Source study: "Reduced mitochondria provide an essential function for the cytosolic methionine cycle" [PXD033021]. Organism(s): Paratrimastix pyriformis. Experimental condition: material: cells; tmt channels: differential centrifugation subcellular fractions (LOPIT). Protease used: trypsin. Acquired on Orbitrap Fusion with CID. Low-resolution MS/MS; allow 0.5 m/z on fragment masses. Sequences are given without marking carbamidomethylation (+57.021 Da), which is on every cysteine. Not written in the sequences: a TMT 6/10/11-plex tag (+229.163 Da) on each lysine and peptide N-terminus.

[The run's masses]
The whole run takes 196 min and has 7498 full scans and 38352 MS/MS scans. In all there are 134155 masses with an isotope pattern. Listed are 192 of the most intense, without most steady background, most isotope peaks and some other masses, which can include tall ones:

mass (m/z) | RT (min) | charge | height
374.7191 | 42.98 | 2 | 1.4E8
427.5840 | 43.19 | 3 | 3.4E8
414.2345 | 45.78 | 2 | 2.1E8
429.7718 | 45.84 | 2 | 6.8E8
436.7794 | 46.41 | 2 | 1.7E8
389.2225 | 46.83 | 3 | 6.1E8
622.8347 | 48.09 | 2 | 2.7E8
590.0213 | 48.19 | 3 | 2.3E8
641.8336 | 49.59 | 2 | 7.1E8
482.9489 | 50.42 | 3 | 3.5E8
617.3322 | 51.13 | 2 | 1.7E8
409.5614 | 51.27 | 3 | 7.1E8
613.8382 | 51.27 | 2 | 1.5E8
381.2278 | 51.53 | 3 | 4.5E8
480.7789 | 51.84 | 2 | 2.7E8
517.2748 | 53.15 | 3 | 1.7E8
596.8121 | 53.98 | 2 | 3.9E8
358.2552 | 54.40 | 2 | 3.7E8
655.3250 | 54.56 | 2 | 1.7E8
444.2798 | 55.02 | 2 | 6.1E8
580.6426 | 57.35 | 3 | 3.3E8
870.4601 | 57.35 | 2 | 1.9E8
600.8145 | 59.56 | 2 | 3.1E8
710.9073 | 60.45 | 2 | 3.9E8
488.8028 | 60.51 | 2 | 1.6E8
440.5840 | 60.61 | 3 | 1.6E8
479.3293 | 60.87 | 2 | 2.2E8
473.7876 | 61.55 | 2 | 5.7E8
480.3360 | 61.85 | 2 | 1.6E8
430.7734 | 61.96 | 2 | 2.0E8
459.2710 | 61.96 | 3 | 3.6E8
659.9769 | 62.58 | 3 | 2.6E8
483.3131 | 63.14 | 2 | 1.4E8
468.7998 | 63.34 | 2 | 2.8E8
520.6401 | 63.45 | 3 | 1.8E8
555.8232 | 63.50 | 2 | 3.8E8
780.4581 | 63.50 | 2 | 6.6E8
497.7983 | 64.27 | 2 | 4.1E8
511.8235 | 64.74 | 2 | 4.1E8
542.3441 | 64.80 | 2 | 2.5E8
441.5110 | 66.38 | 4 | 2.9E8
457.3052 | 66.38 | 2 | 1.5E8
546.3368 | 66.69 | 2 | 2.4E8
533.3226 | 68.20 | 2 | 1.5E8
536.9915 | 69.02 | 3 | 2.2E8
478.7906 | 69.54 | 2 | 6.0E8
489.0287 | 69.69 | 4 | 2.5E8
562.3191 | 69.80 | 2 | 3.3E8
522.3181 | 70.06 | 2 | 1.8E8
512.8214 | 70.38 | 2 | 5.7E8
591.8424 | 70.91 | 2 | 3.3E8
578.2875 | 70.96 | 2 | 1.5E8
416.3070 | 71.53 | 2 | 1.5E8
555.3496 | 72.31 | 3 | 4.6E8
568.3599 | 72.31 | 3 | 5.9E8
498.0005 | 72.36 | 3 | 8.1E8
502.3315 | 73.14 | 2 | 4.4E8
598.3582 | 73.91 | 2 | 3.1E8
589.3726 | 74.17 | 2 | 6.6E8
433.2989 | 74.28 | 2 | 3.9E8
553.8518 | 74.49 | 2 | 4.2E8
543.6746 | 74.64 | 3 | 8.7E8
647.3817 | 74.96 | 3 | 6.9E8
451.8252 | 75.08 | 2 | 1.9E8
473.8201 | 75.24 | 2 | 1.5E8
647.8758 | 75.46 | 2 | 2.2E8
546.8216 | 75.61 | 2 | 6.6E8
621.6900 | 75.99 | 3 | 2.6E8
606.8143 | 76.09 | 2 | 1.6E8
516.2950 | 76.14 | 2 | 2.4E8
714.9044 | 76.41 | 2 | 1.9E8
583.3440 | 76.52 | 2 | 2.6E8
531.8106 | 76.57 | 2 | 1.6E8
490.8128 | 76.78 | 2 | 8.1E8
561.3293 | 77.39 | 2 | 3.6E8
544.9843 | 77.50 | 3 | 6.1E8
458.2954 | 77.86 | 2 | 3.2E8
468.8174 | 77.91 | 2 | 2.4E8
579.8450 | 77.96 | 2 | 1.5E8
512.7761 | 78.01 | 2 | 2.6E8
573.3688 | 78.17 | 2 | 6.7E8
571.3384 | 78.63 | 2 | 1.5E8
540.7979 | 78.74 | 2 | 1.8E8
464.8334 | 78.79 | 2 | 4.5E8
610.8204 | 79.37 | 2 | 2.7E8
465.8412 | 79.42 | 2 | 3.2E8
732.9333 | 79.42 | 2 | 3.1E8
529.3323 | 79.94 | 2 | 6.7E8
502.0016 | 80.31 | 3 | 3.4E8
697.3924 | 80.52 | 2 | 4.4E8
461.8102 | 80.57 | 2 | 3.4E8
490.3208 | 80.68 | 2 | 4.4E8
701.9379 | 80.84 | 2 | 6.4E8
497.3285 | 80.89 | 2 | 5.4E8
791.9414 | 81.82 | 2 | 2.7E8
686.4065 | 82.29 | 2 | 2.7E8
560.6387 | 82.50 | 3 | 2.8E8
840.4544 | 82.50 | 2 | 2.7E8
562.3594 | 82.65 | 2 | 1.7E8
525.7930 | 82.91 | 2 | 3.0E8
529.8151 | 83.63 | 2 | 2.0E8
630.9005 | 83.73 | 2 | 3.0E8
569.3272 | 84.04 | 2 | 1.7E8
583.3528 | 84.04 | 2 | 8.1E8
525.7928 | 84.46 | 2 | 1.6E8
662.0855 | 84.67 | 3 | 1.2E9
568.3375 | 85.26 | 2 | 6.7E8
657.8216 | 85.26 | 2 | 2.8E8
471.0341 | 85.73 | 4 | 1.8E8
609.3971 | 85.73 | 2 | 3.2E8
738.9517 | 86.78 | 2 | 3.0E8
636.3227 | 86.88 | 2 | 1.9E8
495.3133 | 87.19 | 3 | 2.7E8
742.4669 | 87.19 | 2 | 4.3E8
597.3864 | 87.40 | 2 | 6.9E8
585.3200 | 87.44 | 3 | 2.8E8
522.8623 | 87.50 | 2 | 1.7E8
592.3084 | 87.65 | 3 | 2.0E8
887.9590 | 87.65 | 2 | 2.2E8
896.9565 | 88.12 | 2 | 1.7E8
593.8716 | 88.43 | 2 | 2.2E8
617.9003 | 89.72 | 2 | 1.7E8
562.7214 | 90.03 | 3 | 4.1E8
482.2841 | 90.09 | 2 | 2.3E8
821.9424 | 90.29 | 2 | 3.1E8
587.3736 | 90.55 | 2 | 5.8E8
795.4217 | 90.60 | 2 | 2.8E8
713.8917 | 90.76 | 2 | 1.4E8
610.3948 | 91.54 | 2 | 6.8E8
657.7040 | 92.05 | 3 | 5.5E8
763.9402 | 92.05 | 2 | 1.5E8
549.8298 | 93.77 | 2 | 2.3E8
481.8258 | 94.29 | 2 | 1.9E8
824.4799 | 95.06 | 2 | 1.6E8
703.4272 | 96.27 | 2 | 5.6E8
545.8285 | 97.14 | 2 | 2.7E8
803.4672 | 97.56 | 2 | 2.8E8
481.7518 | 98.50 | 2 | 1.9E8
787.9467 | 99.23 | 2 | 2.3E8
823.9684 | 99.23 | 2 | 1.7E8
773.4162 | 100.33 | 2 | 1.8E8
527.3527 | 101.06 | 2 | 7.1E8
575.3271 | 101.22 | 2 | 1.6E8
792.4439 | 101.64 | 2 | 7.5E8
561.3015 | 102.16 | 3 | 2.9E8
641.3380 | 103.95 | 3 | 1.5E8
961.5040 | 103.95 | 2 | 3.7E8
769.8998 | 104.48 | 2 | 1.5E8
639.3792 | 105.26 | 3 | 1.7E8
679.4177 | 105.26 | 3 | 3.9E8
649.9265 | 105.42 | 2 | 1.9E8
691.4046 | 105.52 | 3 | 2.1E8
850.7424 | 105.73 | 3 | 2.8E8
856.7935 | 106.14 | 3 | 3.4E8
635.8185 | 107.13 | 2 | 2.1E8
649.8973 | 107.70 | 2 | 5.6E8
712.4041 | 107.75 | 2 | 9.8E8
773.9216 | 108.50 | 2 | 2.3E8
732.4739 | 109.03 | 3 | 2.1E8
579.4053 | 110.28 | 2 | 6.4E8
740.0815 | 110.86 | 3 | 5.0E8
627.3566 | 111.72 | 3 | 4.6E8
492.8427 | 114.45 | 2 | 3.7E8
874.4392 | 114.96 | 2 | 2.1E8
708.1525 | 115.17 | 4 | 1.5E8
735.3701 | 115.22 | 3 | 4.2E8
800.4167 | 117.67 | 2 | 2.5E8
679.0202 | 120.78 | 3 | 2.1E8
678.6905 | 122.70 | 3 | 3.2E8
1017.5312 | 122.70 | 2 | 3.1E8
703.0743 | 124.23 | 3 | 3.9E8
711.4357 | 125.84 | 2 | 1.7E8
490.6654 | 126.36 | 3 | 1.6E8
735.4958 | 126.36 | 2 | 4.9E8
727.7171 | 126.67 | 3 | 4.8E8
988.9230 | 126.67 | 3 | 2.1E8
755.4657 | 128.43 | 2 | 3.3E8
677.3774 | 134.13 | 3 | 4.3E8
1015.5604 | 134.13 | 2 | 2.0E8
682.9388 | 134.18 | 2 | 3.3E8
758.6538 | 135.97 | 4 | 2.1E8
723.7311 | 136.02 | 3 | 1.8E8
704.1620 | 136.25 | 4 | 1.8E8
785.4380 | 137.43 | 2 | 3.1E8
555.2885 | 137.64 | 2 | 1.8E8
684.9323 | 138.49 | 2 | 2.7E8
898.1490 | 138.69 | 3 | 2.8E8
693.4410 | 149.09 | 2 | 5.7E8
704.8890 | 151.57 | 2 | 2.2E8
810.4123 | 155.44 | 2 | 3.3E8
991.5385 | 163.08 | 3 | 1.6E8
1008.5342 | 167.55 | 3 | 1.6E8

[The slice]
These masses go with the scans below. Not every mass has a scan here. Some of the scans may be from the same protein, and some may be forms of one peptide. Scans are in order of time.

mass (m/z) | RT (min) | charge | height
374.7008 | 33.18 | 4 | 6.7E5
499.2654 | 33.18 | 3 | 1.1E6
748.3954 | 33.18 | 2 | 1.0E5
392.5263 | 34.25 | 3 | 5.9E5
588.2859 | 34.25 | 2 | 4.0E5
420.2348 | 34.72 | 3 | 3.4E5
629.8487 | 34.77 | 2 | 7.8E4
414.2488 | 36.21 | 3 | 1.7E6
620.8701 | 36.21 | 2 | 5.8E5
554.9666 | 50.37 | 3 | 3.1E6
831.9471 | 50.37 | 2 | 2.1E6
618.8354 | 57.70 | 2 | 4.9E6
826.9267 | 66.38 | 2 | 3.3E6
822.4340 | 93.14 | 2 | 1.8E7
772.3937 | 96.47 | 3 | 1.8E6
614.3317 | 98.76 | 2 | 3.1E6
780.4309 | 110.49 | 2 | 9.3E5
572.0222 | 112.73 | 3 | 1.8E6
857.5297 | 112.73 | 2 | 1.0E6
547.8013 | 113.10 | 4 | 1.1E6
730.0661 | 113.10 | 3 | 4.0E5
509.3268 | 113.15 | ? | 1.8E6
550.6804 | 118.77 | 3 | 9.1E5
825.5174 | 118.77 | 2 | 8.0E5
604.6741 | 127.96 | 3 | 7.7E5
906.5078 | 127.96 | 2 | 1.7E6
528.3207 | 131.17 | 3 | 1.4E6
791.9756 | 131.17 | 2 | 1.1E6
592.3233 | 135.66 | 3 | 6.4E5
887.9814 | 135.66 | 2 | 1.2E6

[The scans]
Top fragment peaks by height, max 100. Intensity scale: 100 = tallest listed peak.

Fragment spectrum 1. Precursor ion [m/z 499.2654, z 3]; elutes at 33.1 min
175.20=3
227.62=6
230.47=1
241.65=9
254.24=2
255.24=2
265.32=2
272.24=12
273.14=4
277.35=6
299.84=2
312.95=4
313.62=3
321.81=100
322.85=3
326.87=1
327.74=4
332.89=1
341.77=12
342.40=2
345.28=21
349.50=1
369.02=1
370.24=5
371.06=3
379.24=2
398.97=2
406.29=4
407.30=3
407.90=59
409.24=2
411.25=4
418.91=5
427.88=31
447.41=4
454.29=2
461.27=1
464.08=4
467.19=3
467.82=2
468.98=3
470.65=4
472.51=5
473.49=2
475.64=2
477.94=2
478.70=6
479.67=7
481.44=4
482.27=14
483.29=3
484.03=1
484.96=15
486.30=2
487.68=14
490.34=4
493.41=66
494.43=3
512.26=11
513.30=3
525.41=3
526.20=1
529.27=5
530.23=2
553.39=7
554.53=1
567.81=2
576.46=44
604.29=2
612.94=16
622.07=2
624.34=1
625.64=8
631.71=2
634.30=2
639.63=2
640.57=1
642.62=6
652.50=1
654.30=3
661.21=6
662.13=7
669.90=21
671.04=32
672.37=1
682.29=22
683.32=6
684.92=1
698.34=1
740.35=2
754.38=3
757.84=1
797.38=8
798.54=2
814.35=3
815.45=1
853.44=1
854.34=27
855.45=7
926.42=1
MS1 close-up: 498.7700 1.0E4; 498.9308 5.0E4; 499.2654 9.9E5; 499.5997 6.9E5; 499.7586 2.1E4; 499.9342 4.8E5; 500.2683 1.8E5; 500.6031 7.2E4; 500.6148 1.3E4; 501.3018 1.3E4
Interpretation: DHAEGDLTRPR 0.99
Fragment assignments:
m/z 321.81: y(5)++
m/z 493.41: precursor-H2O+++
m/z 407.90: y(7)++
m/z 576.46: y(10)++
m/z 427.88: b(6)++
m/z 854.34: b(6)
m/z 682.29: b(4)
m/z 345.28: b(1)
m/z 612.94: b(9)++
m/z 482.27: b(2)
m/z 341.77: b(4)++
m/z 272.24: y(2)
m/z 512.26: y(4)-NH3
m/z 241.65: b(2)++
m/z 855.45: b(6) M+1
m/z 553.39: b(3)
m/z 683.32: b(4) M+1
m/z 529.27: y(4)
m/z 175.20: y(1)
m/z 483.29: b(2) M+1
m/z 814.35: y(7)
m/z 513.30: y(4)-NH3 M+1
m/z 454.29: a(2)
m/z 554.53: b(3) M+1
m/z 815.45: y(7) M+1

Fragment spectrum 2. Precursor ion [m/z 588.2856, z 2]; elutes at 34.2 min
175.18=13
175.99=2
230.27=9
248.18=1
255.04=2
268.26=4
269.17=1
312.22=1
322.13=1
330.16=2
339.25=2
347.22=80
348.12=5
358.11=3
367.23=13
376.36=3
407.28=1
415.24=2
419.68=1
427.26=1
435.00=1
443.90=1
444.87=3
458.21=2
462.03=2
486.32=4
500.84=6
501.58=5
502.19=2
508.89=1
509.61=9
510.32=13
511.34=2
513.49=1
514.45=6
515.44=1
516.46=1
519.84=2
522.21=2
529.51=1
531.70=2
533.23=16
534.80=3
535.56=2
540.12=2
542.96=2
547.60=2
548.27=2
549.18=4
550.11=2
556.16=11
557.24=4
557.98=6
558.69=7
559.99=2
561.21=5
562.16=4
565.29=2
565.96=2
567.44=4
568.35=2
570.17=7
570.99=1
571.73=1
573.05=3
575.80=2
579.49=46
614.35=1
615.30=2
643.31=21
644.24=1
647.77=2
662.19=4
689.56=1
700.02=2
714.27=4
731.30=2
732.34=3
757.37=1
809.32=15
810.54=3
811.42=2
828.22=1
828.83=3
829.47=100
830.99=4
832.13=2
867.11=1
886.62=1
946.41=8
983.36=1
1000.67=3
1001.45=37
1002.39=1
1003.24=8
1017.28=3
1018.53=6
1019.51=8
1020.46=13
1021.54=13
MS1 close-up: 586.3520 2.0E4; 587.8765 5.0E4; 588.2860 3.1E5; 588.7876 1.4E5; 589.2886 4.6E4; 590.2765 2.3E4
Interpretation: HFEADGDR 0.99
Fragment assignments:
m/z 829.47: b(5)
m/z 347.22: y(3)
m/z 579.49: precursor-H2O++
m/z 1001.45: b(7)
m/z 643.31: b(3)
m/z 533.23: y(5)
m/z 809.32: y(7)
m/z 367.23: b(1)
m/z 175.18: y(1)
m/z 514.45: b(2)
m/z 662.19: y(6)
m/z 486.32: a(2)
m/z 339.25: a(1)
m/z 515.44: b(2) M+1
m/z 1002.39: b(7) M+1

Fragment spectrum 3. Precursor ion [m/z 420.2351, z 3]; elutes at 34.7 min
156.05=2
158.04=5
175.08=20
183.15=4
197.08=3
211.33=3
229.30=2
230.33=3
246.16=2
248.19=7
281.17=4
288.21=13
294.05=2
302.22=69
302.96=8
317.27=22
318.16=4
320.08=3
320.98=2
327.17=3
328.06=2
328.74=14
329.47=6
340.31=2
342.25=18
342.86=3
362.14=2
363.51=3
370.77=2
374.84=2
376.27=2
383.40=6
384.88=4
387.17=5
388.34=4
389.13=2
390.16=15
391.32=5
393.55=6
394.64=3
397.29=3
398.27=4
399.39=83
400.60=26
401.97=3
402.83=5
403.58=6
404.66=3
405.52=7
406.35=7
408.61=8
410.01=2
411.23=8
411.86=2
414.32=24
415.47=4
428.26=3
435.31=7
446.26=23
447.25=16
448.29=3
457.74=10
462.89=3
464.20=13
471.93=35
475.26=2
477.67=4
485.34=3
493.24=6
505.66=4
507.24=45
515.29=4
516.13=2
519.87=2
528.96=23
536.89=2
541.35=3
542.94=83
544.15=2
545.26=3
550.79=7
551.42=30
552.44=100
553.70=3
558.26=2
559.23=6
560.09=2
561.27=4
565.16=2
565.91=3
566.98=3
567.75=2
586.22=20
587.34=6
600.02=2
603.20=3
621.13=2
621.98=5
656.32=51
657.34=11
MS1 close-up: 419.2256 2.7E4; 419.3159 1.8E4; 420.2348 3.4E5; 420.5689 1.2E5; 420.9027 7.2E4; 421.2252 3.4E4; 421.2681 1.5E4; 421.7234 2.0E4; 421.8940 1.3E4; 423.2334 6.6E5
Interpretation: CGRPLEAAR 0.99
Fragment assignments:
m/z 542.94: b(8)++
m/z 302.22: b(3)++
m/z 656.32: y(6)
m/z 507.24: b(7)++
m/z 471.93: b(6)++
m/z 414.32: precursor-H2O+++
m/z 446.26: y(4)
m/z 317.27: y(3)
m/z 175.08: y(1)
m/z 586.22: b(3)-NH3
m/z 390.16: b(1)
m/z 328.74: y(6)++
m/z 657.34: y(6) M+1
m/z 587.34: b(3)-NH3 M+1
m/z 391.32: b(1) M+1
m/z 246.16: y(2)

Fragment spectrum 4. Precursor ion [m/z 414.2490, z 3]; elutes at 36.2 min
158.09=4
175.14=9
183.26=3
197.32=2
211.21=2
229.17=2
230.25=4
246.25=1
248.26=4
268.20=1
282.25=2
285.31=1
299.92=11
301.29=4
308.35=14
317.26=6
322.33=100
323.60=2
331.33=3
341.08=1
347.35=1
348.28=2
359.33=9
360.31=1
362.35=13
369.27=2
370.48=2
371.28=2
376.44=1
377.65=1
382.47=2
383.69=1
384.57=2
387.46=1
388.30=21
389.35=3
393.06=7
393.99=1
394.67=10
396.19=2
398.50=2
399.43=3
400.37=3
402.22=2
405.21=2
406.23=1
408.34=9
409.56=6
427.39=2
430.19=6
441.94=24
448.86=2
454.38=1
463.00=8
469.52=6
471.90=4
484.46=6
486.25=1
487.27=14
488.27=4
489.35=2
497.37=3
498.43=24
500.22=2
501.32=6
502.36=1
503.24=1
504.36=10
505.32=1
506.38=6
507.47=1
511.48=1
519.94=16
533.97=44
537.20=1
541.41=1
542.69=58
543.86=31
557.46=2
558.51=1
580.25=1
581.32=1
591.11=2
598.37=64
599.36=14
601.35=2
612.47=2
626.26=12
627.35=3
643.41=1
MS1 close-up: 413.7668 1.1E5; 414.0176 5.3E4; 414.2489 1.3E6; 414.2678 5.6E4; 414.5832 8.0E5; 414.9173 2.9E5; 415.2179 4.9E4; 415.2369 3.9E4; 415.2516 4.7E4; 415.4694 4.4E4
Interpretation: EAGRPLAAAR 0.99
Fragment assignments:
m/z 322.33: b(4)++
m/z 598.37: y(6)
m/z 533.97: b(9)++
m/z 498.43: b(8)++
m/z 441.94: y(9)++
m/z 388.30: y(4)
m/z 599.36: y(6) M+1
m/z 487.27: b(3)
m/z 299.92: y(6)++
m/z 175.14: y(1)
m/z 359.33: b(1)
m/z 408.34: precursor-H2O+++
m/z 501.32: y(5)
m/z 430.19: b(2)
m/z 317.26: y(3)
m/z 488.27: b(3) M+1
m/z 158.09: y(1)-NH3
m/z 331.33: a(1)
m/z 389.35: y(4) M+1
m/z 360.31: b(1) M+1
m/z 502.36: y(5) M+1

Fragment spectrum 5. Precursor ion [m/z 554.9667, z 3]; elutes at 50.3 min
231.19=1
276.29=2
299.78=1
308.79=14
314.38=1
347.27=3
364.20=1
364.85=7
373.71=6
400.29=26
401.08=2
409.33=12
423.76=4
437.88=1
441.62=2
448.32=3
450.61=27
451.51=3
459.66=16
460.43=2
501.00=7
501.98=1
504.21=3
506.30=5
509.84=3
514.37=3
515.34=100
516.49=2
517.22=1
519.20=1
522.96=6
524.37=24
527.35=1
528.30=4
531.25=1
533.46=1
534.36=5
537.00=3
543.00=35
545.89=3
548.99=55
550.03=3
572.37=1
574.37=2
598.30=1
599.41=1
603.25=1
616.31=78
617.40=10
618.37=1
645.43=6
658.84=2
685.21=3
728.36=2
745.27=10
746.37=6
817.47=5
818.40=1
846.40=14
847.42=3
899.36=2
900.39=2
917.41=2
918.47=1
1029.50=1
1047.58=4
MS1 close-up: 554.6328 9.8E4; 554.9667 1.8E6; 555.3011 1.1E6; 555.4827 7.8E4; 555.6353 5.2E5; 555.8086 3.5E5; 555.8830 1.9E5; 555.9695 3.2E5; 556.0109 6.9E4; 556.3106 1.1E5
Interpretation: ATATATATEPATATR 0.99
Fragment assignments:
m/z 515.34: b(9)-H2O++
m/z 616.31: y(6)
m/z 548.99: precursor-H2O+++
m/z 400.29: b(7)-H2O++
m/z 524.37: b(9)++
m/z 459.66: b(8)++ or y(9)++
m/z 308.79: y(6)++
m/z 846.40: y(8)
m/z 409.33: b(7)++
m/z 745.27: y(7)
m/z 645.43: b(5)
m/z 817.47: b(7)
m/z 1047.58: b(9)
m/z 423.76: y(8)++
m/z 448.32: y(4)
m/z 847.42: y(8) M+1
m/z 347.27: y(3)
m/z 509.84: y(10)++
m/z 658.84: b(12)++
m/z 917.41: y(9)
m/z 818.40: b(7) M+1

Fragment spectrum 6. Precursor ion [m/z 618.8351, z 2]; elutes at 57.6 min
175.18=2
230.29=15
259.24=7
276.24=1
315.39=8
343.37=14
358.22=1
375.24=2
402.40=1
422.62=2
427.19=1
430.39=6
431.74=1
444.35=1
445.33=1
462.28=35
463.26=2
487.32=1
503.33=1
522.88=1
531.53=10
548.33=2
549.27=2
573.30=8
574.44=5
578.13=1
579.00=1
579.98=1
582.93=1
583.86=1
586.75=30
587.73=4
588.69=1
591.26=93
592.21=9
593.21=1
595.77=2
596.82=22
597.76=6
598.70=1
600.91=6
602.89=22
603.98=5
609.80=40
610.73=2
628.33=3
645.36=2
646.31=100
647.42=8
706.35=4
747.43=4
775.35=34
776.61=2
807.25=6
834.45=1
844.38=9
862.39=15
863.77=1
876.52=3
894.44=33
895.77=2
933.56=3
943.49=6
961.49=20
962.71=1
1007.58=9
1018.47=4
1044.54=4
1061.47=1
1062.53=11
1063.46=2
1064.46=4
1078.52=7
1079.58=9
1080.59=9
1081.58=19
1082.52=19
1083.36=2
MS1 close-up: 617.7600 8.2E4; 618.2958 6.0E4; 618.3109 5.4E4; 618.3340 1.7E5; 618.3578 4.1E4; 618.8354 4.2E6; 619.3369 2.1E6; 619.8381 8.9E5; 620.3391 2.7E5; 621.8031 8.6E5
Interpretation: LSTDESVTR 0.99
Fragment assignments:
m/z 646.31: b(4)
m/z 591.26: y(5)
m/z 609.80: precursor-H2O++
m/z 462.28: y(4)
m/z 775.35: b(5)
m/z 894.44: y(8)
m/z 961.49: b(7)
m/z 862.39: b(6)
m/z 343.37: b(1)
m/z 1062.53: b(8)
m/z 592.21: y(5) M+1
m/z 844.38: b(6)-H2O
m/z 573.30: y(5)-H2O
m/z 315.39: a(1)
m/z 647.42: b(4) M+1
m/z 259.24: y(2)-NH3
m/z 430.39: b(2)
m/z 807.25: y(7)
m/z 943.49: b(7)-H2O
m/z 1044.54: b(8)-H2O
m/z 706.35: y(6)
m/z 747.43: a(5)
m/z 933.56: a(7)
m/z 628.33: b(4)-H2O
m/z 876.52: y(8)-H2O
m/z 463.26: y(4) M+1
m/z 1063.46: b(8) M+1

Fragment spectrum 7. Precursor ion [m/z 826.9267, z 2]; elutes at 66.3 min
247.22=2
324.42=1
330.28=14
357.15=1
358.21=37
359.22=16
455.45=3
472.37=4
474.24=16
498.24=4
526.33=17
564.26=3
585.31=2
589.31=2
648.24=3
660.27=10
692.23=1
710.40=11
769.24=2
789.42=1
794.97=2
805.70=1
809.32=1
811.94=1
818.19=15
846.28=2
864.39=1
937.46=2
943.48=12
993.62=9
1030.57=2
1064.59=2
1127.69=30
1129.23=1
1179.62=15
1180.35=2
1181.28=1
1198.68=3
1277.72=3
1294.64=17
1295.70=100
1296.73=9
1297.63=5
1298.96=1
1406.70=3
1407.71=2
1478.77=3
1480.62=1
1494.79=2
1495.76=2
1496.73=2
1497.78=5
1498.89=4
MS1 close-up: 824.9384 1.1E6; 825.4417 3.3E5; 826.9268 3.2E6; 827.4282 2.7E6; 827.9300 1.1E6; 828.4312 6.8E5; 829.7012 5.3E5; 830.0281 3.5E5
Interpretation: QPAPSPGEADDLAR 0.99
Fragment assignments:
m/z 1295.70: y(13)
m/z 358.21: b(1)
m/z 1127.69: y(11)
m/z 526.33: b(3)
m/z 1294.64: b(11)
m/z 474.24: y(4)
m/z 359.22: y(3)
m/z 818.19: precursor-H2O++
m/z 1179.62: b(10)
m/z 330.28: a(1)
m/z 943.48: y(9)
m/z 710.40: b(5)
m/z 660.27: y(6)
m/z 993.62: b(8)
m/z 1296.73: y(13) M+1
m/z 498.24: a(3)
m/z 472.37: y(9)++
m/z 455.45: b(2)
m/z 564.26: y(11)++
m/z 1198.68: y(12)
m/z 1478.77: b(13)
m/z 648.24: y(13)++
m/z 1064.59: b(9)
m/z 1407.71: b(12)
m/z 589.31: y(5)

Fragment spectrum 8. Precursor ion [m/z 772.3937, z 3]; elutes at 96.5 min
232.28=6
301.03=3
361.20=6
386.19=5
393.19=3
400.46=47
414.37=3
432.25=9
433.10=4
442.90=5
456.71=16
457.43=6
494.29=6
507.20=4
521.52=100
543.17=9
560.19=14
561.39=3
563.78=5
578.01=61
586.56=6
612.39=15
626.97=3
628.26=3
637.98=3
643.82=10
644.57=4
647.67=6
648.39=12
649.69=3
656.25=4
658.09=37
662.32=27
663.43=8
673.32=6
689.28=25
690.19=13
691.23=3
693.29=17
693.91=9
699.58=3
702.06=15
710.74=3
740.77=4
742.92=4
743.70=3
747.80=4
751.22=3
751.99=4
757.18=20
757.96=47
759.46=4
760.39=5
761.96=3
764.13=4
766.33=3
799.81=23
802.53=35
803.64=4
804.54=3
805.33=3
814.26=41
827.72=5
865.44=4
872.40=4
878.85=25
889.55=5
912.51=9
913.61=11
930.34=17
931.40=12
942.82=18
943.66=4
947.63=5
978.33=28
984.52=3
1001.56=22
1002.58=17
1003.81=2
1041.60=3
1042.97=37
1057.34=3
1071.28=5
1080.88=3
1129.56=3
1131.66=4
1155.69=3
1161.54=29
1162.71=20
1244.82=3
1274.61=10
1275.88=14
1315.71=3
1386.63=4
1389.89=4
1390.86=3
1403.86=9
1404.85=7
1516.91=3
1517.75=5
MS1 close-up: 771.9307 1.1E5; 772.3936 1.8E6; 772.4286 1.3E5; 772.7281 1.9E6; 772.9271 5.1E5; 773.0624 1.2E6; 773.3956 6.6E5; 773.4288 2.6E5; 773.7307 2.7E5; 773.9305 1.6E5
Interpretation: YTPAHLELCAQLEQAEGR 0.99
Fragment assignments:
m/z 521.52: b(7)++
m/z 578.01: b(8)++
m/z 400.46: b(5)++
m/z 814.26: b(12)++
m/z 1042.97: b(16)++
m/z 658.09: b(9)++
m/z 802.53: y(7)
m/z 1161.54: y(10)
m/z 978.33: b(15)++
m/z 662.32: b(4)
m/z 689.28: y(6)
m/z 878.85: b(13)++
m/z 1001.56: y(9)
m/z 1162.71: y(10) M+1
m/z 757.18: b(11)++
m/z 942.82: b(14)++
m/z 930.34: y(8)
m/z 1002.58: y(9) M+1
m/z 693.29: b(10)++ or y(12)-H2O++
m/z 560.19: y(5)
m/z 690.19: y(6) M+1
m/z 931.40: y(8) M+1
m/z 1274.61: y(11)
m/z 543.17: y(5)-NH3
m/z 432.25: y(4)
m/z 912.51: b(6)
m/z 1403.86: y(12)
m/z 663.43: b(4) M+1
m/z 1404.85: y(12) M+1
m/z 494.29: b(2)
m/z 232.28: y(2)
m/z 361.20: y(3)
m/z 1071.28: b(17)++
m/z 803.64: y(7) M+1
m/z 433.10: y(4) M+1
m/z 637.98: y(11)++
m/z 393.19: b(1)
m/z 1041.60: b(7)
m/z 1516.91: y(13)

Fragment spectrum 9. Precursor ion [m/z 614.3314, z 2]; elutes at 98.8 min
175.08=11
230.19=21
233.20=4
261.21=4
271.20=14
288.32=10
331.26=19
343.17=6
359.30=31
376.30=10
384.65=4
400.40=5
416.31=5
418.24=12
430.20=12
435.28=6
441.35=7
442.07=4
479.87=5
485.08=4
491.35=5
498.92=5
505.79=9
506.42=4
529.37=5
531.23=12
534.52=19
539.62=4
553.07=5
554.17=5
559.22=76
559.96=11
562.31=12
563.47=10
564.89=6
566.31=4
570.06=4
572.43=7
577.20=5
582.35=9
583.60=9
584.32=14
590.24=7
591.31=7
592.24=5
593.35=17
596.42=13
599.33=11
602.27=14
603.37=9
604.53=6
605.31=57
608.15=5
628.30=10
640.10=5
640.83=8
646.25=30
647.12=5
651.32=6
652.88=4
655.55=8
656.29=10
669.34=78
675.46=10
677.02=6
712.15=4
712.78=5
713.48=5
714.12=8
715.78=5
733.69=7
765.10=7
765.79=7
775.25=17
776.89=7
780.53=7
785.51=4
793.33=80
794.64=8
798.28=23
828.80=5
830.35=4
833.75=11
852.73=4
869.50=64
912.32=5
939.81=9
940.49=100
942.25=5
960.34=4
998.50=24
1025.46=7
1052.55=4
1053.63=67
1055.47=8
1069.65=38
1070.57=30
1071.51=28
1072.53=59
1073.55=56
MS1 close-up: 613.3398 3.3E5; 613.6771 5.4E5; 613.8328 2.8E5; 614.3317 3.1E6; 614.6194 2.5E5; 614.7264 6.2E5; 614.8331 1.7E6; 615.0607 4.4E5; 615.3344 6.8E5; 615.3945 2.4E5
Interpretation: EAESFFLR 0.99
Fragment assignments:
m/z 940.49: b(6)
m/z 793.33: b(5)
m/z 669.34: y(5)
m/z 559.22: b(3)
m/z 1053.63: b(7)
m/z 869.50: y(7)
m/z 605.31: precursor-H2O++
m/z 359.30: b(1)
m/z 646.25: b(4)
m/z 798.28: y(6)
m/z 331.26: a(1)
m/z 775.25: b(5)-H2O
m/z 271.20: y(2)-NH3
m/z 418.24: y(3)-NH3
m/z 531.23: a(3)
m/z 430.20: b(2)
m/z 175.08: y(1)
m/z 628.30: b(4)-H2O
m/z 288.32: y(2)
m/z 582.35: y(4)
m/z 651.32: y(5)-H2O
m/z 435.28: y(3)
m/z 647.12: b(4) M+1

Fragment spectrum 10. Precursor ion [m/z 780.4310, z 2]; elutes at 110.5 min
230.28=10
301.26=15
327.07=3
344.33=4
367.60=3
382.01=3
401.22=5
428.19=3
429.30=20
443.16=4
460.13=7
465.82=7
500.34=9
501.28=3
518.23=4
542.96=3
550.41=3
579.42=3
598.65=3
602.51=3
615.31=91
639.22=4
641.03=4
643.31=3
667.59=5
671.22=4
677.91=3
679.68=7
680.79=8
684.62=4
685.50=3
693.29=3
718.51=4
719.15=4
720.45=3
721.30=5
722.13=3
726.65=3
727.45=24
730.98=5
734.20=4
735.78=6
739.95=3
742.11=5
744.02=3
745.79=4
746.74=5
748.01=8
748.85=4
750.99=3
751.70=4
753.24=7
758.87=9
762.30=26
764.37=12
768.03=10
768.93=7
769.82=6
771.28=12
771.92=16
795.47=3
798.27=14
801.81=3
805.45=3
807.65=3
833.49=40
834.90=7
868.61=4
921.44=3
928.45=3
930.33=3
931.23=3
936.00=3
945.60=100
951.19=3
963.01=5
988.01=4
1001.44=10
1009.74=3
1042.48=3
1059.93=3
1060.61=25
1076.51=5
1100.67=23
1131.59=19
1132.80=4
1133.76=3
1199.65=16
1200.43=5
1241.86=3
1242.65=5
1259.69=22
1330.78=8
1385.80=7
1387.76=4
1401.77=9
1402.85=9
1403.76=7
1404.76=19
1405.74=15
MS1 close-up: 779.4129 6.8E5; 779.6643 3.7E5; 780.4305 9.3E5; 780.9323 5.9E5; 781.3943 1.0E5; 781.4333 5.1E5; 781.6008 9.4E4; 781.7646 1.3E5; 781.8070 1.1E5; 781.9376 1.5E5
Interpretation: AQADFAPAVVWR 0.99
Fragment assignments:
m/z 945.60: y(8)
m/z 615.31: b(4)
m/z 833.49: b(6)
m/z 762.30: b(5)
m/z 1060.61: y(9)
m/z 727.45: y(6)
m/z 1100.67: b(9)
m/z 1259.69: y(11)
m/z 429.30: b(2)
m/z 1131.59: y(10)
m/z 1199.65: b(10)
m/z 301.26: b(1)
m/z 771.28: precursor-H2O++
m/z 1001.44: b(8)
m/z 500.34: b(3)
m/z 1385.80: b(11)
m/z 401.22: a(2)
m/z 1242.65: y(11)-NH3
m/z 501.28: b(3) M+1
m/z 805.45: a(6)
m/z 1042.48: y(9)-H2O

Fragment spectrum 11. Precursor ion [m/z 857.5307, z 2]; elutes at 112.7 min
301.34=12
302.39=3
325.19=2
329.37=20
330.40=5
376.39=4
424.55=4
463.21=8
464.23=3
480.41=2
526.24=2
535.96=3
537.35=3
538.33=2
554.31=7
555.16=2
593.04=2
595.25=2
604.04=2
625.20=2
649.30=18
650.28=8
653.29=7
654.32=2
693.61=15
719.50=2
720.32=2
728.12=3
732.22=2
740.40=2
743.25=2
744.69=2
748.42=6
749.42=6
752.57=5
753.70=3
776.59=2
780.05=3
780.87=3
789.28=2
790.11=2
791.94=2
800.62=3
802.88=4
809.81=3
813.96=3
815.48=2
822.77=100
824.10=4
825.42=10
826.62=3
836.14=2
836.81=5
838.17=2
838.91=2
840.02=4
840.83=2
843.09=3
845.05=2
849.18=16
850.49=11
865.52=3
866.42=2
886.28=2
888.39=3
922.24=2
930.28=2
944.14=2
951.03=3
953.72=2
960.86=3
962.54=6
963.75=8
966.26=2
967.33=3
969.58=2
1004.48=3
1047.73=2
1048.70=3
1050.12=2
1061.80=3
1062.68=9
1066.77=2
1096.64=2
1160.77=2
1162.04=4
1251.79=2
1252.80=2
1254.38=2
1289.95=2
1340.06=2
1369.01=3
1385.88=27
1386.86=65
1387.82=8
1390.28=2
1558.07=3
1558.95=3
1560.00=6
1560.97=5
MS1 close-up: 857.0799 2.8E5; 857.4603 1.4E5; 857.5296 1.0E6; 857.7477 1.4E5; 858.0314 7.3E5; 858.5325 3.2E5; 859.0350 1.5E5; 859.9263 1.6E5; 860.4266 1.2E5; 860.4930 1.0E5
Interpretation: VPGAVVLTVGESK 0.99
Fragment assignments:
m/z 1385.88: y(12)
m/z 329.37: b(1)
m/z 649.30: y(4)
m/z 693.61: y(12)++
m/z 301.34: a(1)
m/z 463.21: y(2)
m/z 650.28: y(4) M+1
m/z 653.29: b(5)
m/z 554.31: b(4)
m/z 748.42: y(5)
m/z 962.54: y(7)
m/z 752.57: b(6)
m/z 376.39: y(1)
m/z 464.23: y(2) M+1
m/z 865.52: b(7)
m/z 1160.77: y(9)
m/z 654.32: b(5) M+1
m/z 555.16: b(4) M+1

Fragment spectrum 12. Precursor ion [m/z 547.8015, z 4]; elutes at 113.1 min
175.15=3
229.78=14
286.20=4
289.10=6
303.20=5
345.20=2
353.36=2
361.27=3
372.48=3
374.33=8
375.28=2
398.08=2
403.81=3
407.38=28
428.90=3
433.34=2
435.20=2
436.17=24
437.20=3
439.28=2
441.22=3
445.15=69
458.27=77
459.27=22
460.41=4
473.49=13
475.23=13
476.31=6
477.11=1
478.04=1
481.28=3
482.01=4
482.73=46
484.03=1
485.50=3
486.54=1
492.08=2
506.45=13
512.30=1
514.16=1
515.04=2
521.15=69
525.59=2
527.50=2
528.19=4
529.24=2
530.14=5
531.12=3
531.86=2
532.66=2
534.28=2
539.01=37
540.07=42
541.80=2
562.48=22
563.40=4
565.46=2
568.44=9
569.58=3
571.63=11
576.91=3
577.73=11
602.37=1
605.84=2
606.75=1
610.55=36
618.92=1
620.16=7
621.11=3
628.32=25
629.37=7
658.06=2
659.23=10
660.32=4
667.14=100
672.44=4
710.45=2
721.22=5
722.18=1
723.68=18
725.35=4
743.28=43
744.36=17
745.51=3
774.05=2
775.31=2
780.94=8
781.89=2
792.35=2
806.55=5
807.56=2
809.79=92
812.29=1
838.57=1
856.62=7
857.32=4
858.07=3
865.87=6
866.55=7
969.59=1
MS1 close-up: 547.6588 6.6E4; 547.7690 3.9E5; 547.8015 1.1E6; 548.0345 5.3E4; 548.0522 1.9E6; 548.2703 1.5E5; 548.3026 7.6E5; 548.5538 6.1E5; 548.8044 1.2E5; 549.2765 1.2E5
Interpretation: DHQDRPLQLLDGLPWR 0.99
Fragment assignments:
m/z 667.14: b(9)++
m/z 809.79: b(12)++
m/z 458.27: y(3)
m/z 445.15: b(9)+++
m/z 743.28: y(6)
m/z 540.07: b(12)+++
m/z 407.38: b(8)+++
m/z 628.32: y(5)
m/z 459.27: y(3) M+1
m/z 723.68: b(10)++ or y(12)-H2O++
m/z 744.36: y(6) M+1
m/z 229.78: y(3)++
m/z 577.73: b(13)+++
m/z 571.63: y(4)
m/z 629.37: y(5) M+1
m/z 856.62: y(7)
m/z 361.27: y(2)
m/z 175.15: y(1)
m/z 485.50: y(8)++

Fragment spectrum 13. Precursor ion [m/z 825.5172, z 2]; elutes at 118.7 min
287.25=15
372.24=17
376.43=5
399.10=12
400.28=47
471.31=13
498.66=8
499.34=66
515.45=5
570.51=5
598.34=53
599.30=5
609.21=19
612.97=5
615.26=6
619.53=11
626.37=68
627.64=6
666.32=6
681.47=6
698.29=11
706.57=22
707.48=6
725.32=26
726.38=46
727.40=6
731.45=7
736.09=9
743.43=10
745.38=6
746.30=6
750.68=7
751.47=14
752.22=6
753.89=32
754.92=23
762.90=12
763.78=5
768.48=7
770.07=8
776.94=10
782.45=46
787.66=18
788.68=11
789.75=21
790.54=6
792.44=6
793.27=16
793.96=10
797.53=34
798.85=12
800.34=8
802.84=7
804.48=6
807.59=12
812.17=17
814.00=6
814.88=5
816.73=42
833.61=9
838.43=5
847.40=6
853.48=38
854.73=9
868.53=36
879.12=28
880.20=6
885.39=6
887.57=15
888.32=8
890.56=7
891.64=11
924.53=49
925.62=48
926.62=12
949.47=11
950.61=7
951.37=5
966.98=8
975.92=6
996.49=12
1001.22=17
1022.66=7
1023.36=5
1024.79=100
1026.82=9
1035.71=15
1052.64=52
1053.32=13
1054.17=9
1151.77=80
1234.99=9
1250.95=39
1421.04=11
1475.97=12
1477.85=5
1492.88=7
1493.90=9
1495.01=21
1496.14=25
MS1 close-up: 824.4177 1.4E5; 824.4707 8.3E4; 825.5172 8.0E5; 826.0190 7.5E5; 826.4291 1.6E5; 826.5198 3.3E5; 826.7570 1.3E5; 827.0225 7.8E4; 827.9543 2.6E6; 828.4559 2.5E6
Interpretation: GLVVQAAGVPILQR 0.99
Fragment assignments:
m/z 1151.77: y(11)
m/z 626.37: y(5)
m/z 499.34: b(3)
m/z 598.34: b(4)
m/z 1052.64: y(10)
m/z 924.53: y(9)
m/z 400.28: b(2)
m/z 782.45: y(7)
m/z 726.38: b(5)
m/z 816.73: precursor-H2O++
m/z 853.48: y(8)
m/z 868.53: b(7)
m/z 797.53: b(6)
m/z 725.32: y(6)
m/z 372.24: a(2)
m/z 287.25: b(1)
m/z 471.31: a(3)
m/z 1475.97: b(13)
m/z 727.40: b(5) M+1
m/z 570.51: a(4)
m/z 599.30: b(4) M+1

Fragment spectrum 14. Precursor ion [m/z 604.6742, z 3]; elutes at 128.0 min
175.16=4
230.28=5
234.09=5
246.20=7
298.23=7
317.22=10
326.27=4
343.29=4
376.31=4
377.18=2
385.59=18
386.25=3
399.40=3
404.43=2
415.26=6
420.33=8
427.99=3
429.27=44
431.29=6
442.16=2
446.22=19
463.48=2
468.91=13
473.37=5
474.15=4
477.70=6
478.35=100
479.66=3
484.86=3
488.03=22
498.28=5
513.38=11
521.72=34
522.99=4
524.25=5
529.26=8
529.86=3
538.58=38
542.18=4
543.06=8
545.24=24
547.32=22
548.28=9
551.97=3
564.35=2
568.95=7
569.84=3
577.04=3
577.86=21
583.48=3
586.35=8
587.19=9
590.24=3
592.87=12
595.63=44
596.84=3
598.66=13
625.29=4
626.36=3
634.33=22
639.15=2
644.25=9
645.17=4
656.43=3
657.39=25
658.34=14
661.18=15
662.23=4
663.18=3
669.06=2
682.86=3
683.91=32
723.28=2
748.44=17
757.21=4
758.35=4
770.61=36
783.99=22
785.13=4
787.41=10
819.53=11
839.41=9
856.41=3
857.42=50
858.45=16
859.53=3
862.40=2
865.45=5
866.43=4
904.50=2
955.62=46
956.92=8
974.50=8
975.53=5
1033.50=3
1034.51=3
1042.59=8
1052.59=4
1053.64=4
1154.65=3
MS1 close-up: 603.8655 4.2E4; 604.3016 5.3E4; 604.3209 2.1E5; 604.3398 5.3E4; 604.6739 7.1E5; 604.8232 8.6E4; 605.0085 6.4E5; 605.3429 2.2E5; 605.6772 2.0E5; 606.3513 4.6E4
Interpretation: LADGALSPAELVEAAR 0.99
Fragment assignments:
m/z 478.35: y(9)++
m/z 857.42: b(7)
m/z 955.62: y(9)
m/z 770.61: b(6)
m/z 521.72: y(10)++
m/z 683.91: b(12)++
m/z 657.39: b(5)
m/z 545.24: y(5)
m/z 783.99: b(14)++
m/z 634.33: b(11)++
m/z 577.86: b(10)++
m/z 446.22: y(4)
m/z 748.44: b(13)++
m/z 658.34: y(6)
m/z 598.66: precursor-H2O+++
m/z 468.91: b(8)-H2O++
m/z 819.53: b(15)++
m/z 513.38: b(9)++
m/z 787.41: y(7)
m/z 317.22: y(3)
m/z 839.41: b(7)-H2O
m/z 586.35: b(4)
m/z 1042.59: y(10)
m/z 529.26: b(3)
m/z 246.20: y(2)
m/z 175.16: y(1)
m/z 343.29: b(1)
m/z 1154.65: b(10)
m/z 386.25: a(2)

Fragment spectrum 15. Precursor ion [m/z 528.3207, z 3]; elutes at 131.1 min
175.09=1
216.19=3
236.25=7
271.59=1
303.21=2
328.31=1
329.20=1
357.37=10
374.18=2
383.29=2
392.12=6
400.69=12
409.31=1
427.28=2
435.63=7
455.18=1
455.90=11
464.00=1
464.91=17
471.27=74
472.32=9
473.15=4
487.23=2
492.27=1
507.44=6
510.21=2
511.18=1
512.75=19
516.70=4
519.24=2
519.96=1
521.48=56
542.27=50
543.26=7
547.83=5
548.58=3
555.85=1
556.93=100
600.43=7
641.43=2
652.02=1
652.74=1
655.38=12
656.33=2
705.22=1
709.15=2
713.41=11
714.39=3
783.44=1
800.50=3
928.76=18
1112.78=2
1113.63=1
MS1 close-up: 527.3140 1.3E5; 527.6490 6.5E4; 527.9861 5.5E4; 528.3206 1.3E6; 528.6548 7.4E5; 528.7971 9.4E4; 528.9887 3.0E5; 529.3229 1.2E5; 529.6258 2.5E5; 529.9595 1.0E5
Interpretation: LGSLLSQLAPAQR 0.99
Fragment assignments:
m/z 556.93: b(9)++
m/z 471.27: y(4)
m/z 521.48: b(8)++
m/z 542.27: y(5)
m/z 512.75: b(8)-H2O++ or b(8)-NH3++
m/z 464.91: b(7)++
m/z 400.69: b(6)++
m/z 655.38: y(6)
m/z 455.90: b(7)-H2O++
m/z 713.41: b(5)
m/z 357.37: b(5)++
m/z 472.32: y(4) M+1
m/z 236.25: y(4)++
m/z 600.43: b(4)
m/z 435.63: y(8)++
m/z 543.26: y(5) M+1
m/z 547.83: b(9)-H2O++
m/z 714.39: b(5) M+1
m/z 800.50: b(6)
m/z 1112.78: b(9)
m/z 656.33: y(6) M+1
m/z 783.44: y(7)
m/z 1113.63: b(9) M+1

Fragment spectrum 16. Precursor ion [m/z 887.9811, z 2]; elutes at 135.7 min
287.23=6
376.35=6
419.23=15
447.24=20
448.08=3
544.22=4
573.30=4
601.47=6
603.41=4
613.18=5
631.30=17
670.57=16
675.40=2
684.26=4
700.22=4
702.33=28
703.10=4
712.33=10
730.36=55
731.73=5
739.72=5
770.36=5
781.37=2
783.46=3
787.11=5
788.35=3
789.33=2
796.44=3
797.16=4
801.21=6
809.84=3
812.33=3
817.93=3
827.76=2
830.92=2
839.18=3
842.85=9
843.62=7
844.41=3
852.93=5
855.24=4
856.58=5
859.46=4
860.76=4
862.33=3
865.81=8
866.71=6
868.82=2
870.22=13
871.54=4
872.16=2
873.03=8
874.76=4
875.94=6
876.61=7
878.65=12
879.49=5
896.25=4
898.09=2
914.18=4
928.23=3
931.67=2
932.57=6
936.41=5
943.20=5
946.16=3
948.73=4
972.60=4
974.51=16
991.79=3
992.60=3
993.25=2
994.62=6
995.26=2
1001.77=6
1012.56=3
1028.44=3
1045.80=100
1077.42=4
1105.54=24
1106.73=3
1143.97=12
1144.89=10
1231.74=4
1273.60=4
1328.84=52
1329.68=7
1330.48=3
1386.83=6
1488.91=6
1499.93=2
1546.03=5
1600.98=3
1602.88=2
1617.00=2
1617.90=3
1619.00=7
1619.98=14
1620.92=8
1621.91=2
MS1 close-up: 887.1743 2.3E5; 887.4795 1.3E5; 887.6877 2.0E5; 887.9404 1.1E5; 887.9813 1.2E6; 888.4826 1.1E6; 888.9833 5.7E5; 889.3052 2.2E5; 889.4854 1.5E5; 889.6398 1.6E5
Interpretation: GCPSVPFMPALLTR 0.99
Fragment assignments:
m/z 1045.80: y(9)
m/z 730.36: b(5)
m/z 1328.84: y(12)
m/z 702.33: a(5)
m/z 1105.54: b(8)
m/z 447.24: b(2)
m/z 631.30: b(4)
m/z 670.57: y(6)
m/z 974.51: b(7)
m/z 419.23: a(2)
m/z 878.65: precursor-H2O++
m/z 712.33: b(5)-H2O
m/z 1329.68: y(12) M+1
m/z 287.23: b(1)
m/z 1386.83: b(11)
m/z 1231.74: y(11)
m/z 603.41: a(4)
m/z 573.30: y(5)
m/z 544.22: b(3)
m/z 1273.60: b(10)
m/z 1106.73: b(8) M+1
m/z 1600.98: b(13)
m/z 783.46: y(7)-H2O
m/z 448.08: b(2) M+1
m/z 1499.93: b(12)

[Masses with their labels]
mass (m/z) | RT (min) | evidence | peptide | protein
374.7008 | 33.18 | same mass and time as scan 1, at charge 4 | DHAEGDLTRPR | tRNA-splicing endonuclease positive effector (A0ABQ8U5S2)
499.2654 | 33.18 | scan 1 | DHAEGDLTRPR | tRNA-splicing endonuclease positive effector (A0ABQ8U5S2)
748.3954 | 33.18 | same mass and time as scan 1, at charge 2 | DHAEGDLTRPR | tRNA-splicing endonuclease positive effector (A0ABQ8U5S2)
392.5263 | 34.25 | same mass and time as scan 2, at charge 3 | HFEADGDR | tRNA-splicing endonuclease positive effector (A0ABQ8U5S2)
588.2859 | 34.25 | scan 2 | HFEADGDR | tRNA-splicing endonuclease positive effector (A0ABQ8U5S2)
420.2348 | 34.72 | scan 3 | CGRPLEAAR | tRNA-splicing endonuclease positive effector (A0ABQ8U5S2)
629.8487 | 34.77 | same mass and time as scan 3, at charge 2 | CGRPLEAAR | tRNA-splicing endonuclease positive effector (A0ABQ8U5S2)
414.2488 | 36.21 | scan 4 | EAGRPLAAAR | tRNA-splicing endonuclease positive effector (A0ABQ8U5S2)
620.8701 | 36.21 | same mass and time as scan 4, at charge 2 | EAGRPLAAAR | tRNA-splicing endonuclease positive effector (A0ABQ8U5S2)
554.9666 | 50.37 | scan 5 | ATATATATEPATATR | tRNA-splicing endonuclease positive effector (A0ABQ8U5S2)
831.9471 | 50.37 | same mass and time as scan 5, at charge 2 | ATATATATEPATATR | tRNA-splicing endonuclease positive effector (A0ABQ8U5S2)
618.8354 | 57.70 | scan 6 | LSTDESVTR | tRNA-splicing endonuclease positive effector (A0ABQ8U5S2)
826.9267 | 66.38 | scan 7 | QPAPSPGEADDLAR | tRNA-splicing endonuclease positive effector (A0ABQ8U5S2)
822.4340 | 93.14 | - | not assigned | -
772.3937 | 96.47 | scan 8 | YTPAHLELCAQLEQAEGR | tRNA-splicing endonuclease positive effector (A0ABQ8U5S2)
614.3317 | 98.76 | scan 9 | EAESFFLR | tRNA-splicing endonuclease positive effector (A0ABQ8U5S2)
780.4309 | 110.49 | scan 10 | AQADFAPAVVWR | tRNA-splicing endonuclease positive effector (A0ABQ8U5S2)
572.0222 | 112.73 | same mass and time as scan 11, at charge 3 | VPGAVVLTVGESK | tRNA-splicing endonuclease positive effector (A0ABQ8U5S2)
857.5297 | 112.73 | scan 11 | VPGAVVLTVGESK | tRNA-splicing endonuclease positive effector (A0ABQ8U5S2)
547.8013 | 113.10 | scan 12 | DHQDRPLQLLDGLPWR | tRNA-splicing endonuclease positive effector (A0ABQ8U5S2)
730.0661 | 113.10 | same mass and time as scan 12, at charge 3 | DHQDRPLQLLDGLPWR | tRNA-splicing endonuclease positive effector (A0ABQ8U5S2)
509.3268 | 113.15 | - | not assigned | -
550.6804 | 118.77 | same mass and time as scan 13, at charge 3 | GLVVQAAGVPILQR | tRNA-splicing endonuclease positive effector (A0ABQ8U5S2)
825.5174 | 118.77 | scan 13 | GLVVQAAGVPILQR | tRNA-splicing endonuclease positive effector (A0ABQ8U5S2)
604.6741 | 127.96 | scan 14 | LADGALSPAELVEAAR | tRNA-splicing endonuclease positive effector (A0ABQ8U5S2)
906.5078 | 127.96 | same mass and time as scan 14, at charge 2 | LADGALSPAELVEAAR | tRNA-splicing endonuclease positive effector (A0ABQ8U5S2)
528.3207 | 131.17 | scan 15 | LGSLLSQLAPAQR | tRNA-splicing endonuclease positive effector (A0ABQ8U5S2)
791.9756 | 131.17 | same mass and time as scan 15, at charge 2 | LGSLLSQLAPAQR | tRNA-splicing endonuclease positive effector (A0ABQ8U5S2)
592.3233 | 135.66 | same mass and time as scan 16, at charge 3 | GCPSVPFMPALLTR | tRNA-splicing endonuclease positive effector (A0ABQ8U5S2)
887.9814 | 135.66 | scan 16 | GCPSVPFMPALLTR | tRNA-splicing endonuclease positive effector (A0ABQ8U5S2)

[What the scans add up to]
- Scans 1, 2, 3, 4, 5, 6, 7, 8, 9, 10, 11, 12, 13, 14, 15 and 16: 16 peptides of tRNA-splicing endonuclease positive effector (PAPYR_10549, A0ABQ8U5S2). These scans cover residues 207-234, 756-764, 917-930, 948-963, 1058-1075, 1423-1434, 1467-1477, 1738-1750, 1779-1794, 1913-1920, 1974-1983, 2278-2292, 2360-2372 and 2406-2422 of its 3214 residues.